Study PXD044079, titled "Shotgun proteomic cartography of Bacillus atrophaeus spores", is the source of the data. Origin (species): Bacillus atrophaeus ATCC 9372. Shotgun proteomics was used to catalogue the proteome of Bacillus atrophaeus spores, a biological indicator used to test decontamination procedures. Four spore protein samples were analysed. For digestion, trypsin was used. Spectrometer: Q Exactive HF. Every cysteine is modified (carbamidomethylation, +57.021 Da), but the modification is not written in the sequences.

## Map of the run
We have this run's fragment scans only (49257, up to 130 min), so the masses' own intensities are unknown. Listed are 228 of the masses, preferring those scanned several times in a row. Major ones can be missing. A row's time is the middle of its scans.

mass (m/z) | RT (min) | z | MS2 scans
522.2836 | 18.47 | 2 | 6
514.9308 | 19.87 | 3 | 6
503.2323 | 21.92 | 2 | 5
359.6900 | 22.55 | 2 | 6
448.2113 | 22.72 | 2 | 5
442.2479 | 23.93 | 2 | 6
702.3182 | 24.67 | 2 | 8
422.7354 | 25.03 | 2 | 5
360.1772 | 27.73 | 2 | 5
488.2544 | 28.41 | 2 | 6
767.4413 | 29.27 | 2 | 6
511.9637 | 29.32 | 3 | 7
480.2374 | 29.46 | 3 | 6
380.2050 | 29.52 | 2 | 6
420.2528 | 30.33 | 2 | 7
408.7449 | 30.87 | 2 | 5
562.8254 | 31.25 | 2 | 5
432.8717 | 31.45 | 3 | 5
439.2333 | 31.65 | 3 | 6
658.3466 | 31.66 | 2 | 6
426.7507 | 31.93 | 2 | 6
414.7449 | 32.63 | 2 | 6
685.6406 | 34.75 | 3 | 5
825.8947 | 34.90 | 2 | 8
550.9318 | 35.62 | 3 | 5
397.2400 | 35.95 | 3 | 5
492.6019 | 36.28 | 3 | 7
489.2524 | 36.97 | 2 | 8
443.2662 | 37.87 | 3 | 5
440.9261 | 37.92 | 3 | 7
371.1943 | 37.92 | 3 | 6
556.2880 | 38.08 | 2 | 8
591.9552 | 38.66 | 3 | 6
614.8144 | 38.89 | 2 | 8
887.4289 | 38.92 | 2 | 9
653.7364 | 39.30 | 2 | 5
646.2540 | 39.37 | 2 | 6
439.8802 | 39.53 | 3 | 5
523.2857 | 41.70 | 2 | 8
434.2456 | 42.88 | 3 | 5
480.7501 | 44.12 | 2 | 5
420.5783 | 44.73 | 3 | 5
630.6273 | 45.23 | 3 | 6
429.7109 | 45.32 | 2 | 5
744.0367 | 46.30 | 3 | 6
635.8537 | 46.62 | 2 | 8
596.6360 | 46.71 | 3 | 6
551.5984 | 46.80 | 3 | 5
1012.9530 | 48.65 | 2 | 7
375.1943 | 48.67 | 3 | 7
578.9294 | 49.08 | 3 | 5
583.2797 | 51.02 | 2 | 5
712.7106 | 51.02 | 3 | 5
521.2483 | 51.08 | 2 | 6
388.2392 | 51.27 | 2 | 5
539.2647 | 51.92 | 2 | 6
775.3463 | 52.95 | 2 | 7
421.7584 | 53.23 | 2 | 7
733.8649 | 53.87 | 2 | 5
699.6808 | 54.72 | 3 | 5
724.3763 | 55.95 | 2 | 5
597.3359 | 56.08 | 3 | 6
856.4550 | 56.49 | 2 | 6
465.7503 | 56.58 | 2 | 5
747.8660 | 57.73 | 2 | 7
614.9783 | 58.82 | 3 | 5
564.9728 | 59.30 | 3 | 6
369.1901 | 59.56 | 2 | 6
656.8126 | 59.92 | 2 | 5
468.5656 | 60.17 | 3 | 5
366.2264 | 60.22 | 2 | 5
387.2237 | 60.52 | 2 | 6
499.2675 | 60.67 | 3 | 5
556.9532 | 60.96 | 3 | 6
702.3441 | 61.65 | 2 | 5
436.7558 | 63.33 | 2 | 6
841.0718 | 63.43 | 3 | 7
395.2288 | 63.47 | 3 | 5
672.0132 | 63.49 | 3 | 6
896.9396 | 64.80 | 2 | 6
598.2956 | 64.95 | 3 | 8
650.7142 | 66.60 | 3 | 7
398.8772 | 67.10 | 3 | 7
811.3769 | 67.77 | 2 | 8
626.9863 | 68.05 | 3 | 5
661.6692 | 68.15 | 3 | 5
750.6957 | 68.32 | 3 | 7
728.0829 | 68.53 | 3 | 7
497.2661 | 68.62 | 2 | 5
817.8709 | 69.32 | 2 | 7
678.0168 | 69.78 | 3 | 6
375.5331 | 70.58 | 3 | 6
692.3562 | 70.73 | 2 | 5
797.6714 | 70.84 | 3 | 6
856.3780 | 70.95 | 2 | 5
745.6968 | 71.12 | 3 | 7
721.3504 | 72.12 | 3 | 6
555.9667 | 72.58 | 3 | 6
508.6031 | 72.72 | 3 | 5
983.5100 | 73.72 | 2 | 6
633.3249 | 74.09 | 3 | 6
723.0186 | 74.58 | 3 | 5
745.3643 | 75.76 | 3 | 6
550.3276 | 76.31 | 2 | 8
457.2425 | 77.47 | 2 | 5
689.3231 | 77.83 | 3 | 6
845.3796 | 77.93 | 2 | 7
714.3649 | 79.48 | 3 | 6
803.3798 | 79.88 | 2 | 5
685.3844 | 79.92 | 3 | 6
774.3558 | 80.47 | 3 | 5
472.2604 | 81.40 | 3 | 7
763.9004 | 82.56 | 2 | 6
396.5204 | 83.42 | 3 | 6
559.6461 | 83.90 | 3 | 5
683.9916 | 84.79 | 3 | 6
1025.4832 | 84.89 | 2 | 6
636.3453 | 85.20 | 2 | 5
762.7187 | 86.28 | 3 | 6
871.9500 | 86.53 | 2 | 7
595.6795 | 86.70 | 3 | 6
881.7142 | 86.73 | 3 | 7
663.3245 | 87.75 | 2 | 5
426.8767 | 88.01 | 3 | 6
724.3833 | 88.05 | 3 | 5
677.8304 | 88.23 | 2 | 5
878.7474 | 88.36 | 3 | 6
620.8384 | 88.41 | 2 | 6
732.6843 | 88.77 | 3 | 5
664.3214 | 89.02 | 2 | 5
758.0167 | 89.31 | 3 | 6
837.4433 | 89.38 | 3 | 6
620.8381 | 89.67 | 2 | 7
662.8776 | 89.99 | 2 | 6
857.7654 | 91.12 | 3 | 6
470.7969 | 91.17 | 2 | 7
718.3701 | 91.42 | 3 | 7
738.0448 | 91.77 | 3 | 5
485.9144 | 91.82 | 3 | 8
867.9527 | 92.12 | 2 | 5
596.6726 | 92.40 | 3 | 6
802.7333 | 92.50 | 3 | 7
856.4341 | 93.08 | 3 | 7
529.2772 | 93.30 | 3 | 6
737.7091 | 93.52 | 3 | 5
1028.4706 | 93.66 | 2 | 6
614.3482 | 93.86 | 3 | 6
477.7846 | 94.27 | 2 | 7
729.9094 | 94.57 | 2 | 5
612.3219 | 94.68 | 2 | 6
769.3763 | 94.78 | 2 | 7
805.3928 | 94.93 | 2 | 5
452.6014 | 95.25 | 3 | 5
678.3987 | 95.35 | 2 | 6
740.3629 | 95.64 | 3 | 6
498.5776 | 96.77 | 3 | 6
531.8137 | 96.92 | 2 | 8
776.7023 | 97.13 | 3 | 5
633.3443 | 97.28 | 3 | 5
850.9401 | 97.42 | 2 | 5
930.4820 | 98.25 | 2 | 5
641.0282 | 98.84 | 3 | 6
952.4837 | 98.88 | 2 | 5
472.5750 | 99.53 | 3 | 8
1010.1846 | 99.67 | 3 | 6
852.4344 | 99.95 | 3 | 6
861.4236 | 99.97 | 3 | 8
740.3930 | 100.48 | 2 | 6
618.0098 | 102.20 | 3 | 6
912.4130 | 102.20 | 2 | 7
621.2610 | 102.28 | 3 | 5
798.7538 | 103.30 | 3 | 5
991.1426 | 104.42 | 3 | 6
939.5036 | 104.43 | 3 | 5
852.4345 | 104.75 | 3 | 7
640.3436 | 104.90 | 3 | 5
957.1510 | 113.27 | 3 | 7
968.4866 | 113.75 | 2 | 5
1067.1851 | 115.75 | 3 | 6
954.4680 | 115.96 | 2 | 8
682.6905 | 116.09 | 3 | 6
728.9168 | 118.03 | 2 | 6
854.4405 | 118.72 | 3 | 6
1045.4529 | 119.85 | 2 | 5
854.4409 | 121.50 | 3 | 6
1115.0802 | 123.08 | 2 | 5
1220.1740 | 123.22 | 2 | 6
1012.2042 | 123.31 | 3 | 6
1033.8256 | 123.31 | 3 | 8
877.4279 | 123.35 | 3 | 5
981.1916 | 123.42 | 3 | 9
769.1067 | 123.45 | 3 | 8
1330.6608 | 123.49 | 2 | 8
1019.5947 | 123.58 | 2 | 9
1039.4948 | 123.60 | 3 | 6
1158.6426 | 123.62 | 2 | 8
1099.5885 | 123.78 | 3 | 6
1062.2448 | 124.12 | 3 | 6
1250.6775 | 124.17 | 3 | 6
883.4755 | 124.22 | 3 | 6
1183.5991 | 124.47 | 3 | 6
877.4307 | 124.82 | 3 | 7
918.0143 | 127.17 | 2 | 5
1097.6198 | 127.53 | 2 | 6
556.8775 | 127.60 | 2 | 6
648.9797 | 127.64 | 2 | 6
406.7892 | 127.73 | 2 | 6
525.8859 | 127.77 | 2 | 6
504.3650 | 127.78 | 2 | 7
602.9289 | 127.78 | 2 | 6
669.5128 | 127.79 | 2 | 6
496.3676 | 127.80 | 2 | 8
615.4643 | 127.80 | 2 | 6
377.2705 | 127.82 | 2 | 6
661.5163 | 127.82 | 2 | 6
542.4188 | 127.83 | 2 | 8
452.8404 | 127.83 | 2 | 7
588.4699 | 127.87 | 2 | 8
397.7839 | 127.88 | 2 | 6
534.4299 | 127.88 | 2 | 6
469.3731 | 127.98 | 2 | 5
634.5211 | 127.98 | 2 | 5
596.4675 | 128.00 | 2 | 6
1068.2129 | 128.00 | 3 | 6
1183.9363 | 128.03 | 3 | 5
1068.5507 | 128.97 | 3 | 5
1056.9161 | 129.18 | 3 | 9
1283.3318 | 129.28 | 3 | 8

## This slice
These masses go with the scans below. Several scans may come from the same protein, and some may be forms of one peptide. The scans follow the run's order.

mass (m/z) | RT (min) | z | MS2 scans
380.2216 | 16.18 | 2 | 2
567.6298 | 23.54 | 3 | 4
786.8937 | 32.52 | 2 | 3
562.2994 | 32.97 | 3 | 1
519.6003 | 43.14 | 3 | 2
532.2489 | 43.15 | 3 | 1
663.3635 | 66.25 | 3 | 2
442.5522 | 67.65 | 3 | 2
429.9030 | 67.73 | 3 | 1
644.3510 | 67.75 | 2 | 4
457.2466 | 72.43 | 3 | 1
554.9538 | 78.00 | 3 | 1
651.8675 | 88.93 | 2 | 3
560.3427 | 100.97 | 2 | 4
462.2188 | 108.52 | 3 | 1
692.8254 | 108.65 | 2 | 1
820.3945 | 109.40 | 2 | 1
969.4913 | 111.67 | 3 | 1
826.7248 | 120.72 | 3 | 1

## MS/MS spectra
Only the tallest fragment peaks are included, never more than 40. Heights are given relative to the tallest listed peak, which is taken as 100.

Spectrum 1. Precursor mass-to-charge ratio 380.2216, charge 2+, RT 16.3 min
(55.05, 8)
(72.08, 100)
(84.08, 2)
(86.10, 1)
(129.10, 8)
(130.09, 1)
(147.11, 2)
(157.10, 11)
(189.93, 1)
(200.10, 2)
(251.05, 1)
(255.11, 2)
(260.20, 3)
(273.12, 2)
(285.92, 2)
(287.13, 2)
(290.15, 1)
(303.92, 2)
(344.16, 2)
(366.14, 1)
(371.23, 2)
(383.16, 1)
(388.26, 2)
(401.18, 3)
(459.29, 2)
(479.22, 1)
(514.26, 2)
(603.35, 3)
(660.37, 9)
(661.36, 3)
Proposed sequence: VGGSAQIK (99%)
Peak annotations: immonium V (72.08), immonium K-NH3 (84.08), immonium L/I (86.10), a(2)+ (129.10), y(1)-NH3+ (130.09), y(1)+ (147.11), b(2)+ (157.10), int(AQ) (200.10), y(2)+ (260.20), int(GGSA) (273.12), int(SAQ) (287.13), int(GSAQ) (344.16), y(3)-NH3+ (371.23), y(3)+ (388.26), y(4)+ (459.29), y(6)+ (603.35), y(7)+ (660.37)

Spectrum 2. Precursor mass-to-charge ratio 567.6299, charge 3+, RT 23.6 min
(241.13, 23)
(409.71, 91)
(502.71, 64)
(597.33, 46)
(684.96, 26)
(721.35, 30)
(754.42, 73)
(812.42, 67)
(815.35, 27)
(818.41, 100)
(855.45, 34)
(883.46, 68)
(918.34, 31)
Proposed sequence: TRPIESQAPGVM[+15.9949]DRK (60%)
Peak annotations: b(2)-NH3+ (241.13), y(7)++ (409.71), b(5)+ (597.33), y(7)-CH4SO+ (754.42), b(7)+ (812.42), y(7)+ (818.41), b(8)+ (883.46)

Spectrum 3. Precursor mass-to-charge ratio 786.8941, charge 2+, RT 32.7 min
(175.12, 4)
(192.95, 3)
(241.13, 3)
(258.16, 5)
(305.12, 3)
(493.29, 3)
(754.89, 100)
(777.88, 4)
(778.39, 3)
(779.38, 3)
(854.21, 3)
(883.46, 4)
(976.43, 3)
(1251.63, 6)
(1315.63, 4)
Proposed sequence: TRPIESQAPGVM[+15.9949]DR (90%)
Peak annotations: y(1)+ (175.12), b(2)-NH3+ (241.13), b(2)+ (258.16), precursor-CH4SO++ (754.89), precursor-H2O++ (777.88), b(8)+ (883.46), y(12)-CH4SO+ (1251.63), y(12)+ (1315.63)

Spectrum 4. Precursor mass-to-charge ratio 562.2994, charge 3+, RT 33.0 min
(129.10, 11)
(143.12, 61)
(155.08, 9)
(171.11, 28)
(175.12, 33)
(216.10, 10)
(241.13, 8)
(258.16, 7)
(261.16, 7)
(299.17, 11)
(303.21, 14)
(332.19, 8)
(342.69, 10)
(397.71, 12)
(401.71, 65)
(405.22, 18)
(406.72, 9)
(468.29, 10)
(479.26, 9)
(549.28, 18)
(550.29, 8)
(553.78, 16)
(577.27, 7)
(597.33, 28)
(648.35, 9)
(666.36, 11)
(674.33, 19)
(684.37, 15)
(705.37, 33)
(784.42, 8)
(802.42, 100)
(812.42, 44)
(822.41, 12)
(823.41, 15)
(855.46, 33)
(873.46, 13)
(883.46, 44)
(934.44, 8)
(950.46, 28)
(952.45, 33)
Proposed sequence: TRPIESQAPGVMDRK (99%)
Peak annotations: y(1)-H2O+ (129.10), int(PG) (155.08), int(SQ) (216.10), b(2)-NH3+ (241.13), b(2)+ (258.16), b(5)++ (299.17), y(2)+ (303.21), b(6)++ (342.69), b(7)-H2O++ (397.71), y(7)++ (401.71), b(7)++ (406.72), b(4)+ (468.29), y(4)+ (549.28), b(5)+ (597.33), y(5)+ (648.35), b(6)-H2O+ (666.36), b(6)+ (684.37), y(6)+ (705.37), y(7)+ (802.42), b(7)+ (812.42), a(8)+ (855.46), y(8)+ (873.46), b(8)+ (883.46)
Looks chimeric with: AVEGNTAFANK, 2+, precursor 561.28. Ions: b(2)+ (171.11), y(2)+ (261.16), y(3)+ (332.19), y(4)+ (479.26), y(5)+ (550.29), y(8)+ (822.41)

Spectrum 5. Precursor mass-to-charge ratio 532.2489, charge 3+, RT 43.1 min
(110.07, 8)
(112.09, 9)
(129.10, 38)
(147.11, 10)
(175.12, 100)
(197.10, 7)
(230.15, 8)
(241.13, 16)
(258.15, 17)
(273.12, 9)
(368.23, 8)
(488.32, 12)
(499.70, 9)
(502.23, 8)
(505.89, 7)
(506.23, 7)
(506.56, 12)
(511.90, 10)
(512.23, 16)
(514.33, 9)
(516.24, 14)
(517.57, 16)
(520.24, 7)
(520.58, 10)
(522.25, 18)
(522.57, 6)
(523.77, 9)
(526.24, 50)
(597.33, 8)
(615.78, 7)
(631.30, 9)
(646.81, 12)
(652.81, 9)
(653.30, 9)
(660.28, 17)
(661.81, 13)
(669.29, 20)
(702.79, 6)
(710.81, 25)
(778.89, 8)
Proposed sequence: no peptide assigned

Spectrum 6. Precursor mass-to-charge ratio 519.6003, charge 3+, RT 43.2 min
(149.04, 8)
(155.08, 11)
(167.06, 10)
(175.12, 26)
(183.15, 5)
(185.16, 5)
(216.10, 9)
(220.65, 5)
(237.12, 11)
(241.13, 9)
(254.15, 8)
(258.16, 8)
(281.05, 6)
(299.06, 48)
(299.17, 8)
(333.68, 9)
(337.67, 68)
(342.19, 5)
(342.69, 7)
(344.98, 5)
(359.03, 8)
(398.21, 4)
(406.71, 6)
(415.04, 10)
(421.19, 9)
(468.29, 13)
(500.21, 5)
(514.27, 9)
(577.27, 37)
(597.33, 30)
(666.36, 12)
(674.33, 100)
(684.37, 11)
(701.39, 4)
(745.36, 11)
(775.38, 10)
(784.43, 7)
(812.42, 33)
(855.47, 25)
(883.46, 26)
Relative to scan 3, this peptide measures about 15.99 Da lighter. Recurring here: scan 3's b(2)+, b(8)+ and y(1)+.
Proposed sequence: TRPIESQAPGVMDR (99%)
Peak annotations: int(PG) (155.08), y(1)+ (175.12), int(SQ) (216.10), b(2)-NH3+ (241.13), int(PGV) (254.15), b(2)+ (258.16), b(5)++ (299.17), b(6)-H2O++ (333.68), y(6)++ (337.67), b(6)++ (342.69), b(7)++ (406.71), y(3)+ (421.19), b(4)+ (468.29), int(PGVMD) (500.21), y(5)+ (577.27), b(5)+ (597.33), b(6)-H2O+ (666.36), y(6)+ (674.33), b(6)+ (684.37), y(7)+ (745.36), a(7)+ (784.43), b(7)+ (812.42), a(8)+ (855.47), b(8)+ (883.46)

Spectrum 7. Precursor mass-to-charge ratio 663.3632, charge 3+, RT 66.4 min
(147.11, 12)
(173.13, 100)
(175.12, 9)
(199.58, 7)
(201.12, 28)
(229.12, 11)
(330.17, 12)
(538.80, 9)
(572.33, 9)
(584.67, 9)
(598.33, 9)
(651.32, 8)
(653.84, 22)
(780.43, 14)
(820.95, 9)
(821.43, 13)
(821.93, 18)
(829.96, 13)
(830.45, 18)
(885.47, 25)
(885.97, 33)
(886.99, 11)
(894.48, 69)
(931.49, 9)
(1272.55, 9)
Proposed sequence: TVEVLKQDLNKPLPVEK with a calcium ion in place of two protons (+37.947 Da); the site is not settled (40%)
Peak annotations: y(1)+ (147.11), a(2)+ (173.13), b(2)+ (201.12), int(VE) (229.12), b(3)+ (330.17), y(11)-NH3++ (651.32), b(11)++ (653.84), y(13)++ (780.43), y(14)-H2O++ (820.95), y(14)++ (829.96), y(15)-H2O++ (885.47), y(15)-NH3++ (885.97), y(15)++ (894.48)

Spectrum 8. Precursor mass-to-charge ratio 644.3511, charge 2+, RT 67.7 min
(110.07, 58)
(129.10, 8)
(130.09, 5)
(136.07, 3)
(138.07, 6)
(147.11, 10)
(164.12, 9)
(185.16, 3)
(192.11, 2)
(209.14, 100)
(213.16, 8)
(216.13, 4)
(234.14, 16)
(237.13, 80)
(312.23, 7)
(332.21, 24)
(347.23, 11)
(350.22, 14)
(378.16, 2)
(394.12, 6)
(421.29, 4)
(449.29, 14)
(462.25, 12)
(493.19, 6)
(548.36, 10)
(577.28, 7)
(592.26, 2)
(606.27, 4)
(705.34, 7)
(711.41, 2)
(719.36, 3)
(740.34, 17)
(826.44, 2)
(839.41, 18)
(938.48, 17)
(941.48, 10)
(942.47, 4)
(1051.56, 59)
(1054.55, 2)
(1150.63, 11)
Proposed sequence: HVLVVYDDLSK (99%)
Peak annotations: immonium H (110.07), y(1)-H2O+ (129.10), y(1)-NH3+ (130.09), immonium Y (136.07), y(1)+ (147.11), int(VL-CO) (185.16), a(2)+ (209.14), int(VL) (213.16), y(2)-H2O+ (216.13), y(2)+ (234.14), b(2)+ (237.13), int(VLV) (312.23), b(3)-H2O+ (332.21), y(3)+ (347.23), b(3)+ (350.22), int(VYD) (378.16), int(YDD) (394.12), a(4)+ (421.29), b(4)+ (449.29), y(4)+ (462.25), int(VYDD) (493.19), b(5)+ (548.36), y(5)+ (577.28), b(6)+ (711.41), y(6)+ (740.34), b(7)+ (826.44), y(7)+ (839.41), y(8)+ (938.48), b(8)+ (941.48), y(9)+ (1051.56), b(9)+ (1054.55), y(10)+ (1150.63)

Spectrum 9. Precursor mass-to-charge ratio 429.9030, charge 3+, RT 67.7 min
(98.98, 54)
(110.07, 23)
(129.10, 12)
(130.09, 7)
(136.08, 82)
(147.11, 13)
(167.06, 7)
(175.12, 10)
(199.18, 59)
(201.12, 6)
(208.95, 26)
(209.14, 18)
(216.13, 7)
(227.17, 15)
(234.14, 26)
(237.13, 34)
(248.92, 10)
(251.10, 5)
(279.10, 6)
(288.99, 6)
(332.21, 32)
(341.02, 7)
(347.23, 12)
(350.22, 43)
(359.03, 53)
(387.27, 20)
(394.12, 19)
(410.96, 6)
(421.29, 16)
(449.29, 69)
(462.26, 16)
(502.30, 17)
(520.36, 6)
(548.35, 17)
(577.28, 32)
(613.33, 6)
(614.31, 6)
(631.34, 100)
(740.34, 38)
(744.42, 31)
Same neutral mass as scan 8, at another charge and at about the same time. Recurring here: that scan's b(4)+, b(5)+, y(1)+, y(2)+, y(3)+, y(4)+, y(5)+ and y(6)+.
Proposed sequence: HVLVVYDDLSK (99%)
Peak annotations: immonium H (110.07), y(1)-H2O+ (129.10), y(1)-NH3+ (130.09), immonium Y (136.08), y(1)+ (147.11), int(LS) (201.12), a(2)+ (209.14), y(2)-H2O+ (216.13), y(2)+ (234.14), b(2)+ (237.13), int(YD-CO) (251.10), int(YD) (279.10), b(3)-H2O+ (332.21), y(3)+ (347.23), b(3)+ (350.22), int(YDD) (394.12), a(4)+ (421.29), b(4)+ (449.29), y(4)+ (462.26), a(5)+ (520.36), b(5)+ (548.35), y(5)+ (577.28), y(6)+ (740.34)
Looks chimeric with: IIEDLVR, 2+, precursor 429.26. Ions: y(1)+ (175.12), b(2)+ (227.17), y(3)+ (387.27), y(4)+ (502.30), y(5)+ (631.34), y(6)+ (744.42)

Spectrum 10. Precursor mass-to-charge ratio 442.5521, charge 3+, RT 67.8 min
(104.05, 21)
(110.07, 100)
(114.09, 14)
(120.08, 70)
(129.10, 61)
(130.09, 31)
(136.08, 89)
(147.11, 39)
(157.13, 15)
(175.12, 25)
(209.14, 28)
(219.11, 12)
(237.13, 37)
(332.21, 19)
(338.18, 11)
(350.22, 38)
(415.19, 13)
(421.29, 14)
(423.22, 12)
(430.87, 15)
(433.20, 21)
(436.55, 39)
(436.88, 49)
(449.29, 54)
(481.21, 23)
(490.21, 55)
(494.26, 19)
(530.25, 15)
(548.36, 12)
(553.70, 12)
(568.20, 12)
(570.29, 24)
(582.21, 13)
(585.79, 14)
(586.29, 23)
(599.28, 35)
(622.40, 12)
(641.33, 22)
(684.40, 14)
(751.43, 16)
Against scan 8, the neutral mass is about 37.95 Da heavier. Shared peaks include scan 8's b(2)+, b(3)+, b(4)+, b(5)+ and y(1)+.
Proposed sequence: HVLVVYDDLSK with a calcium ion in place of two protons (+37.947 Da) (unlocalised) (90%)
Peak annotations: immonium H (110.07), y(1)-H2O+ (129.10), y(1)-NH3+ (130.09), immonium Y (136.08), y(1)+ (147.11), a(2)+ (209.14), b(2)+ (237.13), b(3)-H2O+ (332.21), b(3)+ (350.22), a(4)+ (421.29), precursor-H2O+++ (436.55), precursor-NH3+++ (436.88), b(4)+ (449.29), b(8)-H2O++ (481.21), b(8)++ (490.21), b(5)+ (548.36), y(10)-H2O++ (585.79), y(10)-NH3++ (586.29)

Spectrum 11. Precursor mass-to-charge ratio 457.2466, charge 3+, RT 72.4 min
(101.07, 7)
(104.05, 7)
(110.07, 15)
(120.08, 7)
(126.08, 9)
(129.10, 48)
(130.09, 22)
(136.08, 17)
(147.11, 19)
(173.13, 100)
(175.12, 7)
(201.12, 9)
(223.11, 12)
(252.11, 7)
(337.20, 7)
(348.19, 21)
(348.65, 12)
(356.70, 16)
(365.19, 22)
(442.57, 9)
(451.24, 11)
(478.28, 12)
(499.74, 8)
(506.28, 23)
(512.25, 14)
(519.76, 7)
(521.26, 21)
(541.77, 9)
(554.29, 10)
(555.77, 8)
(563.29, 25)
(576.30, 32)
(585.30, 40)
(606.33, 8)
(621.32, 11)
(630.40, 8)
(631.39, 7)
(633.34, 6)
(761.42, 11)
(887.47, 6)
Proposed sequence: SIKAEEISTLIK plus a calcium ion in place of two protons (+37.947 Da), site not determined (40%)
Peak annotations: y(1)-H2O+ (129.10), y(1)-NH3+ (130.09), y(1)+ (147.11), a(2)+ (173.13), b(2)+ (201.12), b(6)++ (348.65), precursor-H2O+++ (451.24), y(9)-H2O++ (512.25), y(9)++ (521.26), b(10)++ (555.77), y(10)-H2O++ (576.30), y(10)++ (585.30), y(11)-NH3++ (633.34)

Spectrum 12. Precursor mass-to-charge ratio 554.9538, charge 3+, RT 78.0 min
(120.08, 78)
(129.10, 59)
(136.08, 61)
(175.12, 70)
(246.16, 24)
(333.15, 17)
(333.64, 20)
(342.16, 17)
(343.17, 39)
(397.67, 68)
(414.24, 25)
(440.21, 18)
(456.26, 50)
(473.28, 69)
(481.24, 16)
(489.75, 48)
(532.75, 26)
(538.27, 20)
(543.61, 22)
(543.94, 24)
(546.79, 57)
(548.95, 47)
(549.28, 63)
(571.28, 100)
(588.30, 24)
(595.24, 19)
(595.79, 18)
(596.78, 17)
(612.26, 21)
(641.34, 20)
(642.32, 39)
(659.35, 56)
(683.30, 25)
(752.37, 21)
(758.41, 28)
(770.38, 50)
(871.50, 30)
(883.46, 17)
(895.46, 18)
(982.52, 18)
Proposed sequence: not identified

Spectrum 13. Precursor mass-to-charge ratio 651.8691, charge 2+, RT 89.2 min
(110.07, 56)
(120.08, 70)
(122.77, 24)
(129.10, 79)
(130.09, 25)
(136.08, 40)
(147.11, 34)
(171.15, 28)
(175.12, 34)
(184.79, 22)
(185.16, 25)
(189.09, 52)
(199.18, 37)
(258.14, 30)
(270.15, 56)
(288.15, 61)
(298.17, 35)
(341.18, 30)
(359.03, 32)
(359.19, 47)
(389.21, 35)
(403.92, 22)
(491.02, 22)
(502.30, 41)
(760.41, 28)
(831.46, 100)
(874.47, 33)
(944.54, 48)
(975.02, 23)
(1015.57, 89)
Proposed sequence: TSVAIDTILNQK (99%)
Peak annotations: y(1)-H2O+ (129.10), y(1)-NH3+ (130.09), y(1)+ (147.11), b(2)+ (189.09), y(2)-NH3+ (258.14), b(3)-H2O+ (270.15), b(3)+ (288.15), b(4)-H2O+ (341.18), b(4)+ (359.19), y(3)+ (389.21), y(4)+ (502.30), y(7)+ (831.46), y(8)+ (944.54), y(9)+ (1015.57)

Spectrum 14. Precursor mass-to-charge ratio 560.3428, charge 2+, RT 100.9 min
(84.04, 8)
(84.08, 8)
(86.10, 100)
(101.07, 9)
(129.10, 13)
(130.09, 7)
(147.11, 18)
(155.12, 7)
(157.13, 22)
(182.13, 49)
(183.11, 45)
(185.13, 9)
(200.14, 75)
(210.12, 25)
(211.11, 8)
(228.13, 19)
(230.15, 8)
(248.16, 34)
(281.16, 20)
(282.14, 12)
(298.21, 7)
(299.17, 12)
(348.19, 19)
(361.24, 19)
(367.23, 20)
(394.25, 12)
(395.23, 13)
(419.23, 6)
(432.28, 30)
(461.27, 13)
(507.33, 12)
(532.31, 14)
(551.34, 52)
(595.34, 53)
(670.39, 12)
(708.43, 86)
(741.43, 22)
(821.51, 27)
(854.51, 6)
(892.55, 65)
Proposed sequence: QVAILYALTK (99%)
Peak annotations: immonium Q-NH3 (84.04), immonium K-NH3 (84.08), immonium L/I (86.10), a(1)+ (101.07), y(1)-H2O+ (129.10), y(1)-NH3+ (130.09), y(1)+ (147.11), int(AI-CO) (157.13), int(AI) (185.13), a(2)+ (200.14), b(2)-H2O+ (210.12), b(2)-NH3+ (211.11), b(2)+ (228.13), y(2)-H2O+ (230.15), y(2)+ (248.16), b(3)-H2O+ (281.16), b(3)-NH3+ (282.14), int(AIL) (298.21), b(3)+ (299.17), int(LYA) (348.19), y(3)+ (361.24), b(4)-H2O+ (394.25), b(4)-NH3+ (395.23), y(4)+ (432.28), int(AILY) (461.27), b(5)-H2O+ (507.33), precursor-H2O++ (551.34), y(5)+ (595.34), b(6)-H2O+ (670.39), y(6)+ (708.43), b(7)-H2O+ (741.43), y(7)+ (821.51), b(8)-H2O+ (854.51), y(8)+ (892.55)

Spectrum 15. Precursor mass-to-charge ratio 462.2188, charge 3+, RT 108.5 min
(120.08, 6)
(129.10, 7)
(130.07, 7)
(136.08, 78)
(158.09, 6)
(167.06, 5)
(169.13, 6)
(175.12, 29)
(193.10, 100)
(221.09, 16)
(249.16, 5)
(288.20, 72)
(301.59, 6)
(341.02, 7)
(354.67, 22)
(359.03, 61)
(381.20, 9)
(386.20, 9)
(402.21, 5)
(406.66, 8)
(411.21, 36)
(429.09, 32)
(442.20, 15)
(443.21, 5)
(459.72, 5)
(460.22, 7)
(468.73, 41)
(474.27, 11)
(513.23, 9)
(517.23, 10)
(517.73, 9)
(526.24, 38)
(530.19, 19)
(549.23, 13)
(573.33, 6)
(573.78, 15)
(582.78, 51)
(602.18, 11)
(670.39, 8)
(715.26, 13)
Proposed sequence: GYLDDIPVADIR, carrying a calcium ion in place of two protons (+37.947 Da) at an undetermined site (90%)
Peak annotations: immonium Y (136.08), y(1)-NH3+ (158.09), y(1)+ (175.12), a(2)+ (193.10), b(2)+ (221.09), y(2)+ (288.20), y(3)-NH3+ (386.20), y(11)+++ (443.21), y(8)-H2O++ (459.72), y(8)-NH3++ (460.22), y(8)++ (468.73), y(4)+ (474.27), y(9)-H2O++ (517.23), y(9)-NH3++ (517.73), y(9)++ (526.24), y(5)+ (573.33), y(10)-H2O++ (573.78), y(10)++ (582.78), b(5)+ (602.18), y(6)+ (670.39), b(6)+ (715.26)

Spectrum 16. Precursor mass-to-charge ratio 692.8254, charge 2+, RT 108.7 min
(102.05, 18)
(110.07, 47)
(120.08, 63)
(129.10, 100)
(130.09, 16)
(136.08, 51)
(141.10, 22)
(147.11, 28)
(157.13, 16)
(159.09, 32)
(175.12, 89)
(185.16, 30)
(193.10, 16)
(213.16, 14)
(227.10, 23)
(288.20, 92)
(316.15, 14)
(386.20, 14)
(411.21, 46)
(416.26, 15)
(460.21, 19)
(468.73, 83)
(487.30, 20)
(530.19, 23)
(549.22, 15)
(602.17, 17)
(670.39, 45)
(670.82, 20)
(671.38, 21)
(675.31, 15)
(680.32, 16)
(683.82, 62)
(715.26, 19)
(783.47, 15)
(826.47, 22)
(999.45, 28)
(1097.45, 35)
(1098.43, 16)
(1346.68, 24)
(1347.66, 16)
Proposed sequence: GYLDDIPVADIR, carrying a calcium ion in place of two protons (+37.947 Da) at an undetermined site (40%)
Peak annotations: immonium Y (136.08), y(1)+ (175.12), a(2)+ (193.10), y(2)+ (288.20), y(3)-NH3+ (386.20), b(5)+ (602.17), y(6)+ (670.39), precursor-H2O++ (683.82), b(6)+ (715.26), y(7)+ (783.47), b(10)+ (1097.45)

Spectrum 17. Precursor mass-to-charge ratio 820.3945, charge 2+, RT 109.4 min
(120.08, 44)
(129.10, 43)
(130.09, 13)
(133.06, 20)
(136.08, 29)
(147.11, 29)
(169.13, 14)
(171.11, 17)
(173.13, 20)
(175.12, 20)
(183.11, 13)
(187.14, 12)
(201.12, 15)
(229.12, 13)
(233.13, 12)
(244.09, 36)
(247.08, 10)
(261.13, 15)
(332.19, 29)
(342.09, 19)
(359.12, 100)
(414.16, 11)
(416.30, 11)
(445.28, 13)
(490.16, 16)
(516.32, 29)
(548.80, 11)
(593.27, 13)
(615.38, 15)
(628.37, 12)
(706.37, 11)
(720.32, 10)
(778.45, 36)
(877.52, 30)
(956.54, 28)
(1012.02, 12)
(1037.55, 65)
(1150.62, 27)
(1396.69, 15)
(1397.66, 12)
Proposed sequence: DQDMICVYVAIGQK (99%)
Peak annotations: y(1)-H2O+ (129.10), y(1)-NH3+ (130.09), immonium Y (136.08), y(1)+ (147.11), int(VA) (171.11), b(2)+ (244.09), int(DM) (247.08), y(3)+ (332.19), b(3)-NH3+ (342.09), b(3)+ (359.12), y(4)+ (445.28), b(4)+ (490.16), y(5)+ (516.32), y(6)+ (615.38), y(7)+ (778.45), y(8)+ (877.52), y(9)+ (1037.55), y(10)+ (1150.62), y(12)+ (1396.69)

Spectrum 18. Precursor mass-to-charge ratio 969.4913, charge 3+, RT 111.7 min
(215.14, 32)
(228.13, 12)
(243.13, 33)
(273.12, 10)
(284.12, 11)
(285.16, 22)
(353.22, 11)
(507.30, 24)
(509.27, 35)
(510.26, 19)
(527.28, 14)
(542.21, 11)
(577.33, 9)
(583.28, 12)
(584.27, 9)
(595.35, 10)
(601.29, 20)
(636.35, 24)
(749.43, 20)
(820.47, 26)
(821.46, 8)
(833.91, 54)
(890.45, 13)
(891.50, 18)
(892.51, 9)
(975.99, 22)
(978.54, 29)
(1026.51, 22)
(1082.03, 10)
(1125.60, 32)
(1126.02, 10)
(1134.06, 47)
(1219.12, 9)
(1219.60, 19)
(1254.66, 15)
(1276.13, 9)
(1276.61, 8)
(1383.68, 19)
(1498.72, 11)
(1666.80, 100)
Proposed sequence: ELLNGISQTGNLPADEEFSAAIEGFKR (99%)
Peak annotations: a(2)+ (215.14), int(LN) (228.13), b(2)+ (243.13), int(TGN) (273.12), int(PAD) (284.12), int(LNG) (285.16), y(4)+ (507.30), b(5)-H2O+ (509.27), b(5)-NH3+ (510.26), b(5)+ (527.28), int(PADEE) (542.21), y(5)+ (636.35), y(6)+ (749.43), y(7)+ (820.47), y(15)++ (833.91), y(16)++ (890.45), y(8)+ (891.50), y(18)++ (975.99), y(9)+ (978.54), y(19)++ (1026.51), y(20)-NH3++ (1082.03), y(10)+ (1125.60), y(21)++ (1134.06), y(23)++ (1219.12), y(11)+ (1254.66), y(24)++ (1276.13), y(12)+ (1383.68), y(13)+ (1498.72), y(15)+ (1666.80)

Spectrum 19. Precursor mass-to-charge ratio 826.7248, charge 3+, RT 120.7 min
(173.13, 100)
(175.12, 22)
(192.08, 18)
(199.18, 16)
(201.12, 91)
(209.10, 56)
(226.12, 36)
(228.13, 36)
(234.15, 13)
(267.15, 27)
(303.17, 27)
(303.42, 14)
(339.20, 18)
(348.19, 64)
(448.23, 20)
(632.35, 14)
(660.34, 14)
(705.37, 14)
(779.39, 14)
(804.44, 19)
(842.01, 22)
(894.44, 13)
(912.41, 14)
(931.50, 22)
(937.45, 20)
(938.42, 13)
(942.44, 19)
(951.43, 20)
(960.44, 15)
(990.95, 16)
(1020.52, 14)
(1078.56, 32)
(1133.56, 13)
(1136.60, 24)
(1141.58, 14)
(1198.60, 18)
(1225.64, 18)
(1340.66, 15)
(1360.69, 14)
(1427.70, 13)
Proposed sequence: unknown

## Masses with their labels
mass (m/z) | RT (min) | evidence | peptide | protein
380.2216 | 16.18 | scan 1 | VGGSAQIK | atpA
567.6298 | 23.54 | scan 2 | TRPIESQAPGVM[+15.9949]DRK (uncertain) | atpA, if the peptide is right
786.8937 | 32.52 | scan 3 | TRPIESQAPGVM[+15.9949]DR | atpA
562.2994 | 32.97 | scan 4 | TRPIESQAPGVMDRK | atpA
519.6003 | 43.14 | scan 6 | TRPIESQAPGVMDR | atpA
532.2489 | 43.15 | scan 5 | not assigned | -
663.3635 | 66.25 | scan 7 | TVEVLKQDLNKPLPVEK plus a calcium ion in place of two protons (+37.947 Da), site not determined (only a guess) | atpA, if the peptide is right
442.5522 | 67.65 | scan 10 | HVLVVYDDLSK, carrying a calcium ion in place of two protons (+37.947 Da) at an undetermined site | atpA
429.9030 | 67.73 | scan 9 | HVLVVYDDLSK | atpA
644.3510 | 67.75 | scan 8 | HVLVVYDDLSK | atpA
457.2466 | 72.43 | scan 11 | SIKAEEISTLIK with a calcium ion in place of two protons (+37.947 Da); the site is not settled (only a guess) | atpA, if the peptide is right
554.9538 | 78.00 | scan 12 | not assigned | -
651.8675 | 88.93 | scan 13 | TSVAIDTILNQK | atpA
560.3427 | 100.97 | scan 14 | QVAILYALTK | atpA
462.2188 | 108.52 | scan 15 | GYLDDIPVADIR with a calcium ion in place of two protons (+37.947 Da); the site is not settled | atpA
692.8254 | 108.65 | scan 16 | GYLDDIPVADIR plus a calcium ion in place of two protons (+37.947 Da), site not determined (only a guess) | atpA, if the peptide is right
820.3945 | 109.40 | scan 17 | DQDMICVYVAIGQK | atpA
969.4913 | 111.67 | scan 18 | ELLNGISQTGNLPADEEFSAAIEGFKR | atpA
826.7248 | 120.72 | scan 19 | not assigned | -

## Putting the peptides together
- Scans 1, 3, 4, 6, 8, 9, 10, 13, 14, 15, 17 and 18: 9 peptides of ATP synthase subunit alpha (atpA, A0ABM5M297). These scans cover residues 126-140, 176-201, 255-265, 366-373, 433-454 and 470-496 of its 502 residues. Scans 2, 7, 11 and 16 may belong here too.